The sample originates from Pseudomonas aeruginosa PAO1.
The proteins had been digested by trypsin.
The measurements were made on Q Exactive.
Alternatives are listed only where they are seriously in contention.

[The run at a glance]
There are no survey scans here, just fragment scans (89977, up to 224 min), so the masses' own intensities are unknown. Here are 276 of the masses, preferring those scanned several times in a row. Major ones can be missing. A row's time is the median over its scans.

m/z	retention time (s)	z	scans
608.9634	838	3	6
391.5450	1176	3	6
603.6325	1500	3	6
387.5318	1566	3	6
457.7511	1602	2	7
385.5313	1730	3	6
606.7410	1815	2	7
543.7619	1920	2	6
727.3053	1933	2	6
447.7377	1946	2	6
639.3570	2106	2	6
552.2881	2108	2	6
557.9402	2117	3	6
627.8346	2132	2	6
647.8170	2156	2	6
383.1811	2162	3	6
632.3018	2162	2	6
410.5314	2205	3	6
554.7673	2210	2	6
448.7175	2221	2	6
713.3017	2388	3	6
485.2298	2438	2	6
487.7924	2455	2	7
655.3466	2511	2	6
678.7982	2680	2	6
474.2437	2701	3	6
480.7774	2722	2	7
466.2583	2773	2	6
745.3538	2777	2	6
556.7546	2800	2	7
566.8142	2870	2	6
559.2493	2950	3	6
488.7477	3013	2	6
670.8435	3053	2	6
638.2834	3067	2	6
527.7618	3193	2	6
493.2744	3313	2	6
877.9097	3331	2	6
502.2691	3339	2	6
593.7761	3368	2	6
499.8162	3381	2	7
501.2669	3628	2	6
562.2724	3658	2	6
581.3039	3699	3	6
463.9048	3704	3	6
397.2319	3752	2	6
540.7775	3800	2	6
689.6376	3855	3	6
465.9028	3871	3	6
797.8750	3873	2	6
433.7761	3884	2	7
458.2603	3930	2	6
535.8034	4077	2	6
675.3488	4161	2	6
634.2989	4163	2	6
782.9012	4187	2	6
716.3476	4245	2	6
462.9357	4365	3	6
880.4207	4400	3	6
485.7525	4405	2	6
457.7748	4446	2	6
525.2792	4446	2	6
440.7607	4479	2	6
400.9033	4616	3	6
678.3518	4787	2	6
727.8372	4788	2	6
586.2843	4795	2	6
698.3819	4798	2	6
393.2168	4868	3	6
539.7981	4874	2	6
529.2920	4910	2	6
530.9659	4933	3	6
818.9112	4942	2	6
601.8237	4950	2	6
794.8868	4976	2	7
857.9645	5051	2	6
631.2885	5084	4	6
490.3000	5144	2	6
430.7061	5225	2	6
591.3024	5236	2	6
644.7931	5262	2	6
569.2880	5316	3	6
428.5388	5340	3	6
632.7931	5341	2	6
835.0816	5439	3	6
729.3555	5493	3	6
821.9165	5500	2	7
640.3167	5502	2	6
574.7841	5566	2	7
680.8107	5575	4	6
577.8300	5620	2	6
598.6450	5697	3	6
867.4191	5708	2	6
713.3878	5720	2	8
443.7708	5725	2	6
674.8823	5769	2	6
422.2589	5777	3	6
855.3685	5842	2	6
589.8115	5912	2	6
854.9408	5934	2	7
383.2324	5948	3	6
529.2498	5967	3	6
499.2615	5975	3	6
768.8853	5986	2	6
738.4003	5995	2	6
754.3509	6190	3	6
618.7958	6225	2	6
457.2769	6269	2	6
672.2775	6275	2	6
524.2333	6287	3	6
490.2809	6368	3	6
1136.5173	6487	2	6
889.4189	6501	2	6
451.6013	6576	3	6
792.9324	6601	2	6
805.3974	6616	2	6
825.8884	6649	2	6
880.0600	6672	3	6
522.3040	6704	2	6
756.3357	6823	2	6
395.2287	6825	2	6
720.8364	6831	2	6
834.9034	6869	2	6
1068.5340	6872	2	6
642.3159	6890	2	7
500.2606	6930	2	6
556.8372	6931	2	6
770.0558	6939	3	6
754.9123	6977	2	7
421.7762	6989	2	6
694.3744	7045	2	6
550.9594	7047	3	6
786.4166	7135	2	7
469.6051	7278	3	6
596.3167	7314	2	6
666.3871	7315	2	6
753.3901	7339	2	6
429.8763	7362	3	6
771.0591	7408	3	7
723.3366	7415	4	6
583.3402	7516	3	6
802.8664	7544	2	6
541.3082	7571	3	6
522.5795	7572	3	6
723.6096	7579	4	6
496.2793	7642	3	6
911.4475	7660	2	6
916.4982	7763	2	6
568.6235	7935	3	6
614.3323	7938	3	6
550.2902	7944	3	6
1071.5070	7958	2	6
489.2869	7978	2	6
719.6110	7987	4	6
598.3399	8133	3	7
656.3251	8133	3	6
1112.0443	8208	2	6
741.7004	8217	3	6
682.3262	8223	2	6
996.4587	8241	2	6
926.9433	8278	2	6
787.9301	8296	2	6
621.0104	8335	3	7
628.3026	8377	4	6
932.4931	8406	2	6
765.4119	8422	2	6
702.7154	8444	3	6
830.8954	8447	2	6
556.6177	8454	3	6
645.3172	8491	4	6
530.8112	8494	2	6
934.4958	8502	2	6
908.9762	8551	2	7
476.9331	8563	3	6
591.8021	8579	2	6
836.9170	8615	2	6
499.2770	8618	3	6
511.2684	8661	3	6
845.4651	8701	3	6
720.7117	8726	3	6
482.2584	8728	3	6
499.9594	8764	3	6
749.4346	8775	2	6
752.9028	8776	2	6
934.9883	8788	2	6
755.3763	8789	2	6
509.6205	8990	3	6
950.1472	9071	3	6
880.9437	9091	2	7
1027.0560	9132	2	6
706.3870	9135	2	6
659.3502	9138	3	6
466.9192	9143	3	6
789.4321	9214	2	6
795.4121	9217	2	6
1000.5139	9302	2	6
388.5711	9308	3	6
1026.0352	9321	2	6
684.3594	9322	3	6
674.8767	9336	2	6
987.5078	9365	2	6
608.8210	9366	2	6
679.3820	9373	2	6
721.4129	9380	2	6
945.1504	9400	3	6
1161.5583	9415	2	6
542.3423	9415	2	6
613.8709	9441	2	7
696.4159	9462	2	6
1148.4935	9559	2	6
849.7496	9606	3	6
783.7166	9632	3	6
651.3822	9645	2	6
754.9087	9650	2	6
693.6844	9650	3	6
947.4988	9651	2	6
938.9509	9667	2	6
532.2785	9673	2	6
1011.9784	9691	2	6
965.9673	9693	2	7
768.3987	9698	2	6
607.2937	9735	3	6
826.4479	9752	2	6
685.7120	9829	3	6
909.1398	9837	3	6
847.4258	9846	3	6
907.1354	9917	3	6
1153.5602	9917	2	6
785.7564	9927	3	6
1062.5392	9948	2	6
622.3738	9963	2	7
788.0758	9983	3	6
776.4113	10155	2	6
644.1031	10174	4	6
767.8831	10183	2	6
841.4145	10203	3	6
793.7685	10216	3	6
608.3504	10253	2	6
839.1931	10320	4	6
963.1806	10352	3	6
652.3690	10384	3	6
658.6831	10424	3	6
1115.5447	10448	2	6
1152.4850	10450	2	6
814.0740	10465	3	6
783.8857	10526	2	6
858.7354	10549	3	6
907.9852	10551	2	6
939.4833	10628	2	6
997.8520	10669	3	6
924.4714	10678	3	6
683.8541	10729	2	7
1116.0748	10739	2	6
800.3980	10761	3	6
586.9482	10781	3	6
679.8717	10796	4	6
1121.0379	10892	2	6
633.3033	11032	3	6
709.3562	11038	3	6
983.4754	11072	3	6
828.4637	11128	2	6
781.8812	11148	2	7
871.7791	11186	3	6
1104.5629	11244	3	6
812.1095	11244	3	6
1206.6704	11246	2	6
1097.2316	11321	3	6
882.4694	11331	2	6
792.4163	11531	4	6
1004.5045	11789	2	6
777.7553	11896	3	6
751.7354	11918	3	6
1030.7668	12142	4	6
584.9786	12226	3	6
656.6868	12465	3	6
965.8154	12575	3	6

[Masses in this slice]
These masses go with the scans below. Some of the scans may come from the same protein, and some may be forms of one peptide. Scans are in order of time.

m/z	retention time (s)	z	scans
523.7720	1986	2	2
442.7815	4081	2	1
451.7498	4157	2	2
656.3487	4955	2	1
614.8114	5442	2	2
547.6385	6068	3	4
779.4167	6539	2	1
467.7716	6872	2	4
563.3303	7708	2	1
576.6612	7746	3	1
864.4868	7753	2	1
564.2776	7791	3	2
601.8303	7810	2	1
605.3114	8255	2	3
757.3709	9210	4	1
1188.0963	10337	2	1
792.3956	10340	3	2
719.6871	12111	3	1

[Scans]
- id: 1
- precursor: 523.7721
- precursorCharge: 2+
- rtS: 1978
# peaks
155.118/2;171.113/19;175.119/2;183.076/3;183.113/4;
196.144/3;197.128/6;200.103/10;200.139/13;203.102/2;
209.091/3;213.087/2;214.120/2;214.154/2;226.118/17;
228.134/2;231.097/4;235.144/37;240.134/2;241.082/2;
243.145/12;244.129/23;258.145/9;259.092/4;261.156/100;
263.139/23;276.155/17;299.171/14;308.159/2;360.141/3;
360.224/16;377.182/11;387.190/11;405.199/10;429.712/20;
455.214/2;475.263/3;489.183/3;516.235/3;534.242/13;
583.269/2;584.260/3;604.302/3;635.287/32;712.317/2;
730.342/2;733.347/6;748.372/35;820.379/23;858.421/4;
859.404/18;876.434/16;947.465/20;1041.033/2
Top candidate: VAQLTEEEK
Confidence: very strong
Source protein: L-threonine dehydratase (ilvA1, Q9I6G0)
Fragment annotation: 748.372 (y6), 635.287 (y5), 947.465 (y8), 429.712 (y7-H2O++), 171.113 (b2), 859.404 (y7-NH3), 276.155 (y2), 876.434 (y7), 299.171 (b3), 534.242 (y4), 387.190 (y3-H2O), 405.199 (y3), 258.145 (y2-H2O), 858.421 (y7-H2O), 516.235 (y4-H2O), 489.183 (internal TEEE), 360.141 (internal TEE)
Likely co-fragmented peptide: NLSEEATQR (2+), giving 175.119 (y1), 228.134 (b2), 475.263 (y4), 604.302 (y5), 733.347 (y6), 820.379 (y7)

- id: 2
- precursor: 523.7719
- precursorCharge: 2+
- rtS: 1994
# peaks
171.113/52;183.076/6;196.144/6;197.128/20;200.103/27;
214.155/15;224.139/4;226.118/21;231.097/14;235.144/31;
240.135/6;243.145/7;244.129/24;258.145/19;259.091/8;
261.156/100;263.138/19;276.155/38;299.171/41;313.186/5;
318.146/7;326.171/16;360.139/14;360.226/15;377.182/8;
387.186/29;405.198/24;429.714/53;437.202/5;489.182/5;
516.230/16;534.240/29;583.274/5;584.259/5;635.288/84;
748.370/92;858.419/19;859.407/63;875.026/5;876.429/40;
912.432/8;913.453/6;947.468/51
Same precursor as scan 1 and at about the same time. Shared peaks include that scan's b3, y2, y3, y4, y5, y6, y7 and y8.
Top candidate: VAQLTEEEK
Confidence: very strong
Source protein: L-threonine dehydratase (ilvA1, Q9I6G0)
Fragment annotation: 748.370 (y6), 635.288 (y5), 859.407 (y7-NH3), 429.714 (y7-H2O++), 171.113 (b2), 947.468 (y8), 299.171 (b3), 876.429 (y7), 276.155 (y2), 387.186 (y3-H2O), 534.240 (y4), 200.103 (internal AQ), 405.198 (y3), 258.145 (y2-H2O), 858.419 (y7-H2O), 516.230 (y4-H2O), 231.097 (internal TE), 360.139 (internal TEE), 259.091 (internal EE), 318.146 (y5++), 313.186 (internal AQL), 489.182 (internal TEEE)

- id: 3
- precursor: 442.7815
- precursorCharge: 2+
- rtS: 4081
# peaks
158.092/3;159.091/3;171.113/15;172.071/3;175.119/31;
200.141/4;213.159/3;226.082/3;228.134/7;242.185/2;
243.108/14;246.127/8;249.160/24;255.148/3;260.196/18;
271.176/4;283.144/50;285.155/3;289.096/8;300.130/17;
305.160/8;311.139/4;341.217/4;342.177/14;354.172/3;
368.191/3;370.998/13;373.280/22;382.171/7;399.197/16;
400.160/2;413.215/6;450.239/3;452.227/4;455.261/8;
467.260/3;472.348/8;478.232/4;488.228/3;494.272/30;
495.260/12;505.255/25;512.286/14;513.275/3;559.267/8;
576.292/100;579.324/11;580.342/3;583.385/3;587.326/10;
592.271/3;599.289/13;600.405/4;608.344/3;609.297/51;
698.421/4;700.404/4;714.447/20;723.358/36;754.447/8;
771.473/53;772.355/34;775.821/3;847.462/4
Top candidate: LGNQVLLK
Confidence: very strong
Source protein: L-threonine dehydratase (ilvA1, Q9I6G0)
Fragment annotation: 771.473 (y7), 494.272 (b5-H2O), 373.280 (y3), 714.447 (y6), 260.196 (y2), 300.130 (internal GNQ), 399.197 (internal GNQV), 171.113 (b2), 342.177 (internal NQV), 512.286 (b5), 495.260 (b5-NH3), 754.447 (y7-NH3), 455.261 (internal NQVL), 472.348 (y4), 413.215 (b4), 600.405 (y5), 341.217 (internal QVL), 285.155 (b3), 583.385 (y5-NH3), 608.344 (b6-NH3), 242.185 (y2-H2O)

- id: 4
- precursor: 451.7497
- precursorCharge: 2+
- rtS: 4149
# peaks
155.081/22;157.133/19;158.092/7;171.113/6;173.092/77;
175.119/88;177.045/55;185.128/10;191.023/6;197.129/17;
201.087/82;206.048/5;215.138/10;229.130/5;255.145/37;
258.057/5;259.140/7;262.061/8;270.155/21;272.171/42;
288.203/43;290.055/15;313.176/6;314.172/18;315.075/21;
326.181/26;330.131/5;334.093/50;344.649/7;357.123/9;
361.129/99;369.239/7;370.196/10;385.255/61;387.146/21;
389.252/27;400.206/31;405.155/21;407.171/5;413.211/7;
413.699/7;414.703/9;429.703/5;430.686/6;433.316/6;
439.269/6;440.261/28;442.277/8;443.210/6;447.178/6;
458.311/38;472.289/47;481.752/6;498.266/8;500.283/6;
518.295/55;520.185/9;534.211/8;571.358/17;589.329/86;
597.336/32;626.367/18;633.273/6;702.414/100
Top candidate: AELAELTR
Confidence: very strong
Source protein: Histidinol-phosphate aminotransferase 2 (hisC2, Q9HZ68)
Fragment annotation: 702.414 (y6), 175.119 (y1), 589.329 (y5), 201.087 (b2), 173.092 (a2), 518.295 (y4), 389.252 (y3), 314.172 (b3), 158.092 (y1-NH3), 259.140 (y2-NH3), 500.283 (y4-H2O), 443.210 (internal ELAE)

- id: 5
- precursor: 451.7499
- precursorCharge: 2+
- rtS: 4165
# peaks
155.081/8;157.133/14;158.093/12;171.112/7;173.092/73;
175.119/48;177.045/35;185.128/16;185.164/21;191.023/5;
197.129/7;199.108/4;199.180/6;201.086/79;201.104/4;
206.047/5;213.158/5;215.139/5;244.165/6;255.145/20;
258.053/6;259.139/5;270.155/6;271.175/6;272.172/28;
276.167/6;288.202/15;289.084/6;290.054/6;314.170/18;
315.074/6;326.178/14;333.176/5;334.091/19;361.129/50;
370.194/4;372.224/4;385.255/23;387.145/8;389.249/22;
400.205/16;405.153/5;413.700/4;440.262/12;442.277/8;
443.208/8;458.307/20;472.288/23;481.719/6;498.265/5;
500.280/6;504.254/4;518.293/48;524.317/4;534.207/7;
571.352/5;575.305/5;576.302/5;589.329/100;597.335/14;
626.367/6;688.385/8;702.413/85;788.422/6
The same precursor as scan 4 and at about the same time. The peaks in common include scan 4's b2, b3, y1, y3, y4, y5 and y6.
Top candidate: AELAELTR
Confidence: very strong
Source protein: Histidinol-phosphate aminotransferase 2 (hisC2, Q9HZ68)
Fragment annotation: 589.329 (y5), 702.413 (y6), 201.086 (b2), 173.092 (a2), 518.293 (y4), 175.119 (y1), 389.249 (y3), 314.170 (b3), 185.128 (internal LA), 157.133 (internal LA-CO), 158.093 (y1-NH3), 197.129 (internal LT-H2O), 500.280 (y4-H2O), 276.167 (y2), 215.139 (internal LT), 259.139 (y2-NH3), 372.224 (y3-NH3)

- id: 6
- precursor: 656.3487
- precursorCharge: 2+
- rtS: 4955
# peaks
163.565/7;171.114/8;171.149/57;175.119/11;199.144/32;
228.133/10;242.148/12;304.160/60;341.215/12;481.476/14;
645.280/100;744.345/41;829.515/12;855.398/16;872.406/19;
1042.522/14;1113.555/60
Top candidate: VVAGLQVPEDER
Confidence: very strong
Source protein: L-threonine dehydratase (ilvA1, Q9I6G0)
Fragment annotation: 645.280 (y5), 1113.555 (y10), 304.160 (y2), 171.149 (a2), 744.345 (y6), 199.144 (b2), 872.406 (y7), 1042.522 (y9), 341.215 (internal LQV), 242.148 (internal LQ), 175.119 (y1), 228.133 (internal QV), 171.114 (internal VA)

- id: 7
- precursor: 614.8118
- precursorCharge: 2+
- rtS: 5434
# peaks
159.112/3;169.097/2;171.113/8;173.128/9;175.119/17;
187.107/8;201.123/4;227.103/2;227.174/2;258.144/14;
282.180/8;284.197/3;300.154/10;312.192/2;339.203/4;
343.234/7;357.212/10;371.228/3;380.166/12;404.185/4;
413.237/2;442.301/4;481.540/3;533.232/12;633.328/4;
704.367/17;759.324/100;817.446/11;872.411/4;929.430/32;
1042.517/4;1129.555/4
Top candidate: VSIGLPEENDR
Confidence: very strong
Source protein: Histidinol-phosphate aminotransferase 2 (hisC2, Q9HZ68)
Fragment annotation: 759.324 (y6), 929.430 (y8), 175.119 (y1), 258.144 (internal SIG), 533.232 (y4), 380.166 (y6++), 357.212 (b4), 173.128 (internal SI-CO), 187.107 (b2), 282.180 (b3-H2O), 171.113 (internal IG), 1042.517 (y9), 201.123 (internal SI), 339.203 (b4-H2O), 404.185 (y3), 872.411 (y7), 1129.555 (y10), 371.228 (internal SIGL), 159.112 (a2), 284.197 (internal IGL), 169.097 (b2-H2O), 227.103 (internal PE)

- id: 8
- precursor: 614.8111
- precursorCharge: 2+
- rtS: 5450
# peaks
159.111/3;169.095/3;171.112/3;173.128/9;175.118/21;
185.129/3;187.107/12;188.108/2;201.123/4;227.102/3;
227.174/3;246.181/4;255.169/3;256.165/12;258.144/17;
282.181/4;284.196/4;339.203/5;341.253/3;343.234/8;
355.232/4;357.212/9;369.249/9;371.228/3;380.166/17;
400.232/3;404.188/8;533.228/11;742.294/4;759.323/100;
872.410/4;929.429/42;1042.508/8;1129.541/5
The same precursor as scan 7 and at about the same time. The peaks in common include scan 7's y3, y4, y6, y6++, y7, y8, y9 and y10.
Top candidate: VSIGLPEENDR
Confidence: very strong
Source protein: Histidinol-phosphate aminotransferase 2 (hisC2, Q9HZ68)
Fragment annotation: 759.323 (y6), 929.429 (y8), 175.118 (y1), 258.144 (internal SIG), 380.166 (y6++), 187.107 (b2), 533.228 (y4), 357.212 (b4), 173.128 (internal SI-CO), 1042.508 (y9), 404.188 (y3), 1129.541 (y10), 339.203 (b4-H2O), 284.196 (internal IGL), 201.123 (internal SI), 282.181 (b3-H2O), 872.410 (y7), 742.294 (y6-NH3), 159.111 (a2), 371.228 (internal SIGL), 227.102 (internal PE), 169.095 (b2-H2O), 171.112 (internal IG)

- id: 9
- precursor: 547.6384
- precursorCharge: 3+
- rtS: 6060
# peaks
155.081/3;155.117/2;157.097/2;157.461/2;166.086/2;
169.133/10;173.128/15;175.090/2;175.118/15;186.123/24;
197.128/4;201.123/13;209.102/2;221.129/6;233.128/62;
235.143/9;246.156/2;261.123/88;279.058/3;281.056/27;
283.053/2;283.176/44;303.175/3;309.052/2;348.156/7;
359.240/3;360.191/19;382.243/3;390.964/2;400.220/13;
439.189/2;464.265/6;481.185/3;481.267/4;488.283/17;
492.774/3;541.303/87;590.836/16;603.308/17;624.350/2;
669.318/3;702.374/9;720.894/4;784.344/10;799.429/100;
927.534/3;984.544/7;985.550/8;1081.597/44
Top candidate: LSPYVPGKPVDELAR
Confidence: very strong
Source protein: Histidinol-phosphate aminotransferase 2 (hisC2, Q9HZ68)
Fragment annotation: 799.429 (y7), 261.123 (internal PY), 541.303 (y10++), 233.128 (internal PY-CO), 283.176 (internal PGK), 1081.597 (y10), 186.123 (internal GK), 360.191 (internal PYV), 488.283 (y4), 603.308 (y5), 590.836 (y11++), 173.128 (a2), 175.118 (y1), 400.220 (y7++), 201.123 (b2), 169.133 (internal VP-CO), 702.374 (y6), 985.550 (y9 13C), 984.544 (y9), 348.156 (internal SPY), 464.265 (y8++), 720.894 (y13++), 197.128 (internal VP), 382.243 (internal VPGK), 492.774 (y9++), 155.081 (internal PG), 359.240 (y3), 246.156 (y2)

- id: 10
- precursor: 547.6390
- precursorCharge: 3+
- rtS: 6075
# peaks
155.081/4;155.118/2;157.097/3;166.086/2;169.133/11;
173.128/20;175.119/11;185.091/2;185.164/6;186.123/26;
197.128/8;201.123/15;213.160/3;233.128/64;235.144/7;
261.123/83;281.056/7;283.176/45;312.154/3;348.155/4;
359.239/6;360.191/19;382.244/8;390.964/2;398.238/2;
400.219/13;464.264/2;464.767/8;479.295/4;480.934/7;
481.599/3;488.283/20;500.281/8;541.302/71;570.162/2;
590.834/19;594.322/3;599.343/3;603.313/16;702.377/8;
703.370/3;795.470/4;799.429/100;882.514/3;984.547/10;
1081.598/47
The same precursor as scan 9 and at about the same time. Shared peaks include scan 9's y6, y7, y7++, y8++, y9, y10, y10++ and y11++.
Top candidate: LSPYVPGKPVDELAR
Confidence: very strong
Source protein: Histidinol-phosphate aminotransferase 2 (hisC2, Q9HZ68)
Fragment annotation: 799.429 (y7), 261.123 (internal PY), 541.302 (y10++), 233.128 (internal PY-CO), 1081.598 (y10), 283.176 (internal PGK), 186.123 (internal GK), 173.128 (a2), 488.283 (y4), 590.834 (y11++), 360.191 (internal PYV), 603.313 (y5), 201.123 (b2), 400.219 (y7++), 169.133 (internal VP-CO), 175.119 (y1), 984.547 (y9), 702.377 (y6), 197.128 (internal VP), 382.244 (internal VPGK), 480.934 (y13+++), 359.239 (y3), 155.081 (internal PG), 479.295 (internal PGKPV), 348.155 (internal SPY), 157.097 (internal SP-CO), 594.322 (internal PGKPVD), 312.154 (internal PVD), 464.264 (y8++), 185.091 (internal SP)

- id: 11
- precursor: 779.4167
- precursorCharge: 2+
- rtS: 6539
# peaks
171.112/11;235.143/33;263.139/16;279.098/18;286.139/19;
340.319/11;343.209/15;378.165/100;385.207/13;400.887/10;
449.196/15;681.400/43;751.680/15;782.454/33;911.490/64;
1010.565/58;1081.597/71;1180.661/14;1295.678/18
Top candidate: VYDVAVETPLQPAR
Confidence: very strong
Source protein: L-threonine dehydratase (ilvA1, Q9I6G0)
Fragment annotation: 378.165 (b3), 1081.597 (y10), 911.490 (y8), 1010.565 (y9), 681.400 (y6), 235.143 (a2), 782.454 (y7), 286.139 (internal DVA), 1295.678 (y12), 279.098 (internal YD), 263.139 (b2), 343.209 (y3), 1180.661 (y11), 385.207 (internal DVAV), 171.112 (internal VA)

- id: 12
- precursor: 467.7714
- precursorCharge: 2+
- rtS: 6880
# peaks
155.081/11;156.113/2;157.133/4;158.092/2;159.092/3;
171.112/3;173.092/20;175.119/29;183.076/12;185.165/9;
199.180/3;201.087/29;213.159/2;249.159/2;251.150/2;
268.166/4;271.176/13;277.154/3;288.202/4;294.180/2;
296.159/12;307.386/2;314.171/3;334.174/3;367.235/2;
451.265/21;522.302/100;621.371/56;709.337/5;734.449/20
Top candidate: EALVAYLR
Confidence: very strong
Source protein: L-threonine dehydratase (ilvA1, Q9I6G0)
Fragment annotation: 522.302 (y4), 621.371 (y5), 201.087 (b2), 175.119 (y1), 451.265 (y3), 173.092 (a2), 734.449 (y6), 271.176 (y2-NH3), 183.076 (b2-H2O), 296.159 (b3-H2O), 185.165 (internal LV-CO), 288.202 (y2), 314.171 (b3), 334.174 (internal VAY), 277.154 (internal YL), 171.112 (internal VA), 213.159 (internal LV), 249.159 (internal YL-CO), 158.092 (y1-NH3)

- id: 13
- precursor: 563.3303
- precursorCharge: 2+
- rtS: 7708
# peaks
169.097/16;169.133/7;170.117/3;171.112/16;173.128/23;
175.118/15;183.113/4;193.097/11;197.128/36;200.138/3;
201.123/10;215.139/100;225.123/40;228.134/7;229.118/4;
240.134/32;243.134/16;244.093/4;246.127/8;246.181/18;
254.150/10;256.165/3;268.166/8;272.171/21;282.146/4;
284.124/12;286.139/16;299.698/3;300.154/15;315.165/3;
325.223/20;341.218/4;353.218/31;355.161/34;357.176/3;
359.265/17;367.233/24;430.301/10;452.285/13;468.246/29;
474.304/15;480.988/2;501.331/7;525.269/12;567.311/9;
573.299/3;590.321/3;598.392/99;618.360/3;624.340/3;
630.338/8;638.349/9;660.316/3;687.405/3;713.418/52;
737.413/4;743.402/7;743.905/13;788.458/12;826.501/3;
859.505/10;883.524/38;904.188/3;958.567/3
Top candidate: ELGIDPAAIVK
Confidence: weak
Next best: ELGLDPAAIVK (weak)
I/L variants: identical fragment masses.
Source protein: Histidinol-phosphate aminotransferase 2 (hisC2, Q9HZ68)
Fragment annotation under the best match: 215.139 (a2), 598.392 (y6), 713.418 (y7), 225.123 (b2-H2O), 883.524 (y9), 355.161 (internal DPAA), 240.134 (internal PAA), 353.218 (internal PAAI), 246.181 (y2), 359.265 (y3), 243.134 (b2), 169.097 (internal PA), 171.112 (internal LG), 286.139 (internal GID), 300.154 (b3), 452.285 (internal PAAIV), 284.124 (internal DPA), 201.123 (internal ID-CO), 430.301 (y4), 282.146 (b3-H2O), 229.118 (internal ID), 826.501 (y8), 299.698 (y6++), 256.165 (internal AAI)

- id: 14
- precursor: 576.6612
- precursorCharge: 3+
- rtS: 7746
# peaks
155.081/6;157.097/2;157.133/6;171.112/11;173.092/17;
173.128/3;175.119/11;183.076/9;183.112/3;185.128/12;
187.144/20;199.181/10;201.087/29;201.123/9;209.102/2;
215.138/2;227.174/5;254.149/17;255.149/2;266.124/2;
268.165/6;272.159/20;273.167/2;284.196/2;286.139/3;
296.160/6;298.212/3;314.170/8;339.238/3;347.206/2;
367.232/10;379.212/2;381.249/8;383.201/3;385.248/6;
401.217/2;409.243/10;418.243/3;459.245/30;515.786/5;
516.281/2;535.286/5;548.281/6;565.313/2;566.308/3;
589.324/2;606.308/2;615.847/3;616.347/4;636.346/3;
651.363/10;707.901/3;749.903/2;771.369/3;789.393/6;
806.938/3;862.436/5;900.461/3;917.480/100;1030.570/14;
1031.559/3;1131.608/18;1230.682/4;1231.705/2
Top candidate: EAIIAVTIPERPGSFK
Confidence: very strong
Source protein: L-threonine dehydratase (ilvA1, Q9I6G0)
Fragment annotation: 917.480 (y8), 459.245 (y8++), 201.087 (b2), 272.159 (internal AVT), 187.144 (internal TI-CO), 1131.608 (y10), 173.092 (a2), 254.149 (internal AVT-H2O), 1030.570 (y9), 185.128 (internal AI), 171.112 (internal AV), 409.243 (b4-H2O), 199.181 (internal II-CO), 651.363 (y12++), 183.076 (b2-H2O), 201.123 (internal VT), 314.170 (b3), 155.081 (internal PG), 296.160 (b3-H2O), 157.133 (internal AI-CO), 535.286 (y5), 227.174 (internal II), 515.786 (y9++), 1230.682 (y11), 616.347 (y11++ 13C), 900.461 (y8-NH3), 298.212 (internal AII), 615.847 (y11++), 383.201 (internal PER), 173.128 (internal VT-CO), 183.112 (internal VT-H2O), 707.901 (y13++), 566.308 (y10++), 215.138 (internal TI), 284.196 (internal IAV)

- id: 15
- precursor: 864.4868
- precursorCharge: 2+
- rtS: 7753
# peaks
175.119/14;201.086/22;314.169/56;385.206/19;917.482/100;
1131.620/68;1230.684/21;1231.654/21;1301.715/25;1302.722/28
Same neutral mass as scan 14, in a different charge state and at about the same time. Recurring here: that scan's b2, b3, y8, y10 and y11.
Top candidate: EAIIAVTIPERPGSFK
Confidence: strong
Source protein: L-threonine dehydratase (ilvA1, Q9I6G0)
Fragment annotation: 917.482 (y8), 1131.620 (y10), 314.169 (b3), 1302.722 (y12 13C), 1301.715 (y12), 201.086 (b2), 1230.684 (y11)

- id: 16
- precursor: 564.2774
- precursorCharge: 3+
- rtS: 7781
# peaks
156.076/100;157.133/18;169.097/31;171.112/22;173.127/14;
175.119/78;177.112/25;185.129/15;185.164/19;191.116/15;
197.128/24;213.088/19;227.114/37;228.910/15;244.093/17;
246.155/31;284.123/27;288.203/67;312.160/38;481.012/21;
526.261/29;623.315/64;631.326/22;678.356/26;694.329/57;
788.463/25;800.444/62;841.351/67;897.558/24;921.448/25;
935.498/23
Top candidate: GGEALLHGDAFPDALAH
Confidence: strong
Source protein: a variant or close relative of L-threonine dehydratase (ilvA1, Q9I6G0)
Fragment annotation: 156.076 (y1), 623.315 (y6), 312.160 (y6++), 227.114 (y2), 526.261 (y5), 284.123 (internal PDA), 678.356 (b7), 921.448 (b10), 244.093 (b3)

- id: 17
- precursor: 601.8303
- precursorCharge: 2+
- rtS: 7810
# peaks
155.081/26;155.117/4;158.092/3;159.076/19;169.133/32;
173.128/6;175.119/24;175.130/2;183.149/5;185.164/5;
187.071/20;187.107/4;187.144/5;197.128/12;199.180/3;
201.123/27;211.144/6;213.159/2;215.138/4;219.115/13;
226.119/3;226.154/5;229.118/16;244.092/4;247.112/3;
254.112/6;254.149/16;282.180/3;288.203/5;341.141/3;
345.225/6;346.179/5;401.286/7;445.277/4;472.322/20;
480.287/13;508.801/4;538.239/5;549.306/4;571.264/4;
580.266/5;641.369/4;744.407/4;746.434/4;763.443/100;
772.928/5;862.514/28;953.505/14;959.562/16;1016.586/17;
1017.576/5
Top candidate: DAGPVYQALLR
Confidence: very strong
Source protein: Histidinol-phosphate aminotransferase 2 (hisC2, Q9HZ68)
Fragment annotation: 763.443 (y6), 169.133 (internal PV-CO), 862.514 (y7), 155.081 (internal GP), 175.119 (y1), 187.071 (b2), 472.322 (y4), 159.076 (a2), 1016.586 (y9), 959.562 (y8), 254.149 (internal GPV), 480.287 (y8++), 197.128 (internal PV), 401.286 (y3), 288.203 (y2), 244.092 (b3), 508.801 (y9++), 341.141 (b4), 226.119 (internal AGP), 158.092 (y1-NH3)

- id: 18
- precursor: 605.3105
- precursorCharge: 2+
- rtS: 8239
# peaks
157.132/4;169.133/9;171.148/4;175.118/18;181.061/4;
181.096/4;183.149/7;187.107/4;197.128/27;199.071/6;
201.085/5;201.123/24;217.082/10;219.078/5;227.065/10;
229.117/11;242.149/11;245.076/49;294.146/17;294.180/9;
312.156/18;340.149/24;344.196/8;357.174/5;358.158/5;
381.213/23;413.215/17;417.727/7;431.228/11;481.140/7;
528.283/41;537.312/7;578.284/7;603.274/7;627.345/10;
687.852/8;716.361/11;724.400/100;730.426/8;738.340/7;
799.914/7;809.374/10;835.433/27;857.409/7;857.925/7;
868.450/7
Top candidate: EDLQPVFSFK
Confidence: very strong
Source protein: L-threonine dehydratase (ilvA1, Q9I6G0)
Fragment annotation: 724.400 (y6), 245.076 (b2), 528.283 (y4), 835.433 (y7-NH3), 197.128 (internal PV), 340.149 (b3-H2O), 201.123 (internal DL-CO), 381.213 (y3), 229.117 (internal DL), 242.149 (internal LQ), 431.228 (internal PVFS), 217.082 (a2), 227.065 (b2-H2O), 627.345 (y5), 169.133 (internal PV-CO), 294.180 (y2), 344.196 (internal PVF), 417.727 (y7-H2O++), 358.158 (b3), 357.174 (internal DLQ)

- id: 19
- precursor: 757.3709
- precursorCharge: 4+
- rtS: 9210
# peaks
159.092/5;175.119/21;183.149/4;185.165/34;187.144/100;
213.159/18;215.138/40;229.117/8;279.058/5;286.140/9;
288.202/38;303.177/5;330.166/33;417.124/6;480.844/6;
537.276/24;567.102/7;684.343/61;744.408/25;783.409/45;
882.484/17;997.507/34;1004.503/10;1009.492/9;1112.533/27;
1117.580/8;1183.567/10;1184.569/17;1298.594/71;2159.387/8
Top candidate: none found

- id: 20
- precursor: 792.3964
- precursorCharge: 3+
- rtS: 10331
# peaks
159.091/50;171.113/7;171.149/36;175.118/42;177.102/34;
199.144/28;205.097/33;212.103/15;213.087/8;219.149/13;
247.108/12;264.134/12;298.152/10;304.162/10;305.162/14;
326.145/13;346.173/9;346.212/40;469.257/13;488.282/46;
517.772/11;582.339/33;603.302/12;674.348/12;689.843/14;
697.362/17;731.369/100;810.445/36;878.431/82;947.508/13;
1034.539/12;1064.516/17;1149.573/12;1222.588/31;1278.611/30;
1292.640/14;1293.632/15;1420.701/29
Top candidate: VVFVANPNNPTGTWFGADALER
Confidence: very strong
Source protein: Histidinol-phosphate aminotransferase 2 (hisC2, Q9HZ68)
Fragment annotation: 731.369 (y7), 878.431 (y8), 159.091 (immonium W), 488.282 (y4), 175.118 (y1), 346.212 (b3), 171.149 (a2), 1222.588 (y11), 1420.701 (y13), 199.144 (b2), 1064.516 (y9), 212.103 (internal NP), 326.145 (internal NPN), 1034.539 (b10-H2O), 674.348 (y6), 603.302 (y5), 304.162 (y2), 171.113 (internal VA)
Likely co-fragmented peptide: GFVEDSHLDLFFR (2+), giving 205.097 (b2), 469.257 (y3), 582.339 (y4), 697.362 (y5), 810.445 (y6), 947.508 (y7), 1149.573 (y9), 1278.611 (y10)

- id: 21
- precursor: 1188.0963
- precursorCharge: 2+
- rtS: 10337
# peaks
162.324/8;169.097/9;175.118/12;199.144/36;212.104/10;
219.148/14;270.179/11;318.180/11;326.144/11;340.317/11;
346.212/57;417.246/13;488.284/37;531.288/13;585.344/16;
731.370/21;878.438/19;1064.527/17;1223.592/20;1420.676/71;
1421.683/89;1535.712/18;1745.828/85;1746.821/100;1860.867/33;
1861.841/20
The same neutral mass as scan 20, in a different charge state and at about the same time. Shared peaks include that scan's b2, b3, y1, y4, y7, y8, y9 and y13.
Top candidate: VVFVANPNNPTGTWFGADALER
Confidence: strong
Source protein: Histidinol-phosphate aminotransferase 2 (hisC2, Q9HZ68)
Fragment annotation: 1746.821 (y16 13C), 1421.683 (y13 13C), 1745.828 (y16), 1420.676 (y13), 346.212 (b3), 488.284 (y4), 199.144 (b2), 731.370 (y7), 878.438 (y8), 1064.527 (y9), 417.246 (y3), 175.118 (y1), 326.144 (internal NPN), 318.180 (internal FVA), 212.104 (internal NP)

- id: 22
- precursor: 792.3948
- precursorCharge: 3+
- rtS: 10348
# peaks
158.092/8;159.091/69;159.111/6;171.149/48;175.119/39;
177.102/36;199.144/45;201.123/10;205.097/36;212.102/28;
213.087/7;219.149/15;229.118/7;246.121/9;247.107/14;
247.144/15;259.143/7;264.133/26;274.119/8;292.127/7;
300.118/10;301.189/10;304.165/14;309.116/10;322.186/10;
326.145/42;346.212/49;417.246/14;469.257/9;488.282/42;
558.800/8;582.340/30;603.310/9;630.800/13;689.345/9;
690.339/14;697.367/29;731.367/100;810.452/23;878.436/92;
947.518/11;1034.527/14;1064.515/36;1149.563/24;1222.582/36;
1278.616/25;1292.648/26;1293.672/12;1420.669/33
Same precursor as scan 20 and at about the same time. The peaks in common include scan 20's y1, y2, y4, y5, y7, y8, y9 and y11.
Top candidate: VVFVANPNNPTGTWFGADALER
Confidence: very strong
Source protein: Histidinol-phosphate aminotransferase 2 (hisC2, Q9HZ68)
Fragment annotation: 731.367 (y7), 878.436 (y8), 159.091 (immonium W), 346.212 (b3), 171.149 (a2), 199.144 (b2), 488.282 (y4), 326.145 (internal NPN), 175.119 (y1), 1064.515 (y9), 1222.582 (y11), 212.102 (internal NP), 219.149 (internal VF-CO), 247.144 (internal VF), 304.165 (y2), 417.246 (y3), 603.310 (y5), 158.092 (y1-NH3)
Likely co-fragmented peptide: GFVEDSHLDLFFR (2+), giving 205.097 (b2), 322.186 (y2), 469.257 (y3), 582.340 (y4), 697.367 (y5), 810.452 (y6), 1149.563 (y9), 1278.616 (y10)

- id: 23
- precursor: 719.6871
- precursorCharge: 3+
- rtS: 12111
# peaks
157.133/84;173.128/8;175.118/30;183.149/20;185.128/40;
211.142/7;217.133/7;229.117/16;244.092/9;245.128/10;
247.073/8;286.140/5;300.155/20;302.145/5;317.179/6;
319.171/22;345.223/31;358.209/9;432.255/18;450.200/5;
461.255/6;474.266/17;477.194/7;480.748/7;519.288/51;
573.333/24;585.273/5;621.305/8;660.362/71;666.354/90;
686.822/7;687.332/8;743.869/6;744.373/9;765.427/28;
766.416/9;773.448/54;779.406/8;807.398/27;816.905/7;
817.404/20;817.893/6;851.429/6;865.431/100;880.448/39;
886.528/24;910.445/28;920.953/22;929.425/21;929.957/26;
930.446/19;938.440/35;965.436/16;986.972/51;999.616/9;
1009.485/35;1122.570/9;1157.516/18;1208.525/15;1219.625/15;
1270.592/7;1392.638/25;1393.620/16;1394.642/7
Top candidate: unidentified
Part of the spectrum fits: MDLGPASQEVELLLSVEGIR (3+), giving 175.118 (y1), 247.073 (b2), 345.223 (y3), 474.266 (y4), 573.333 (y5), 585.273 (b6), 773.448 (y7), 999.616 (y9), 1157.516 (b11), 1270.592 (b12)

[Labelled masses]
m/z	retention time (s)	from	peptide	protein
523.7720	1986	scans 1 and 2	VAQLTEEEK	ilvA1
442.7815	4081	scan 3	LGNQVLLK	ilvA1
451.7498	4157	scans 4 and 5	AELAELTR	hisC2
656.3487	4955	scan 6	VVAGLQVPEDER	ilvA1
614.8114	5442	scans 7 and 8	VSIGLPEENDR	hisC2
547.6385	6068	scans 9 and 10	LSPYVPGKPVDELAR	hisC2
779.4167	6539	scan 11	VYDVAVETPLQPAR	ilvA1
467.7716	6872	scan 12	EALVAYLR	ilvA1
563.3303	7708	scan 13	ELGIDPAAIVK (I or L uncertain)	hisC2
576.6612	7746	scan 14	EAIIAVTIPERPGSFK	ilvA1
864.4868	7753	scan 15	EAIIAVTIPERPGSFK	ilvA1
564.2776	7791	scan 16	GGEALLHGDAFPDALAH	a variant or close relative of ilvA1
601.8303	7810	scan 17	DAGPVYQALLR	hisC2
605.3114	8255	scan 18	EDLQPVFSFK	ilvA1
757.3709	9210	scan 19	unknown	-
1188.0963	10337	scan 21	VVFVANPNNPTGTWFGADALER	hisC2
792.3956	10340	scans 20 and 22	VVFVANPNNPTGTWFGADALER	hisC2
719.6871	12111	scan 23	unknown	-

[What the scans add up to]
- Scans 1, 2, 3, 6, 11, 12, 14, 15, 16 and 18: 8 peptides of L-threonine dehydratase (ilvA1, Q9I6G0) or of its close relatives.
- Scans 4, 5, 7, 8, 9, 10, 13, 17, 20, 21 and 22: 6 peptides of Histidinol-phosphate aminotransferase 2 (hisC2, Q9HZ68). These scans cover residues 15-40, 60-67, 161-182, 318-328 and 347-357 of its 369 residues.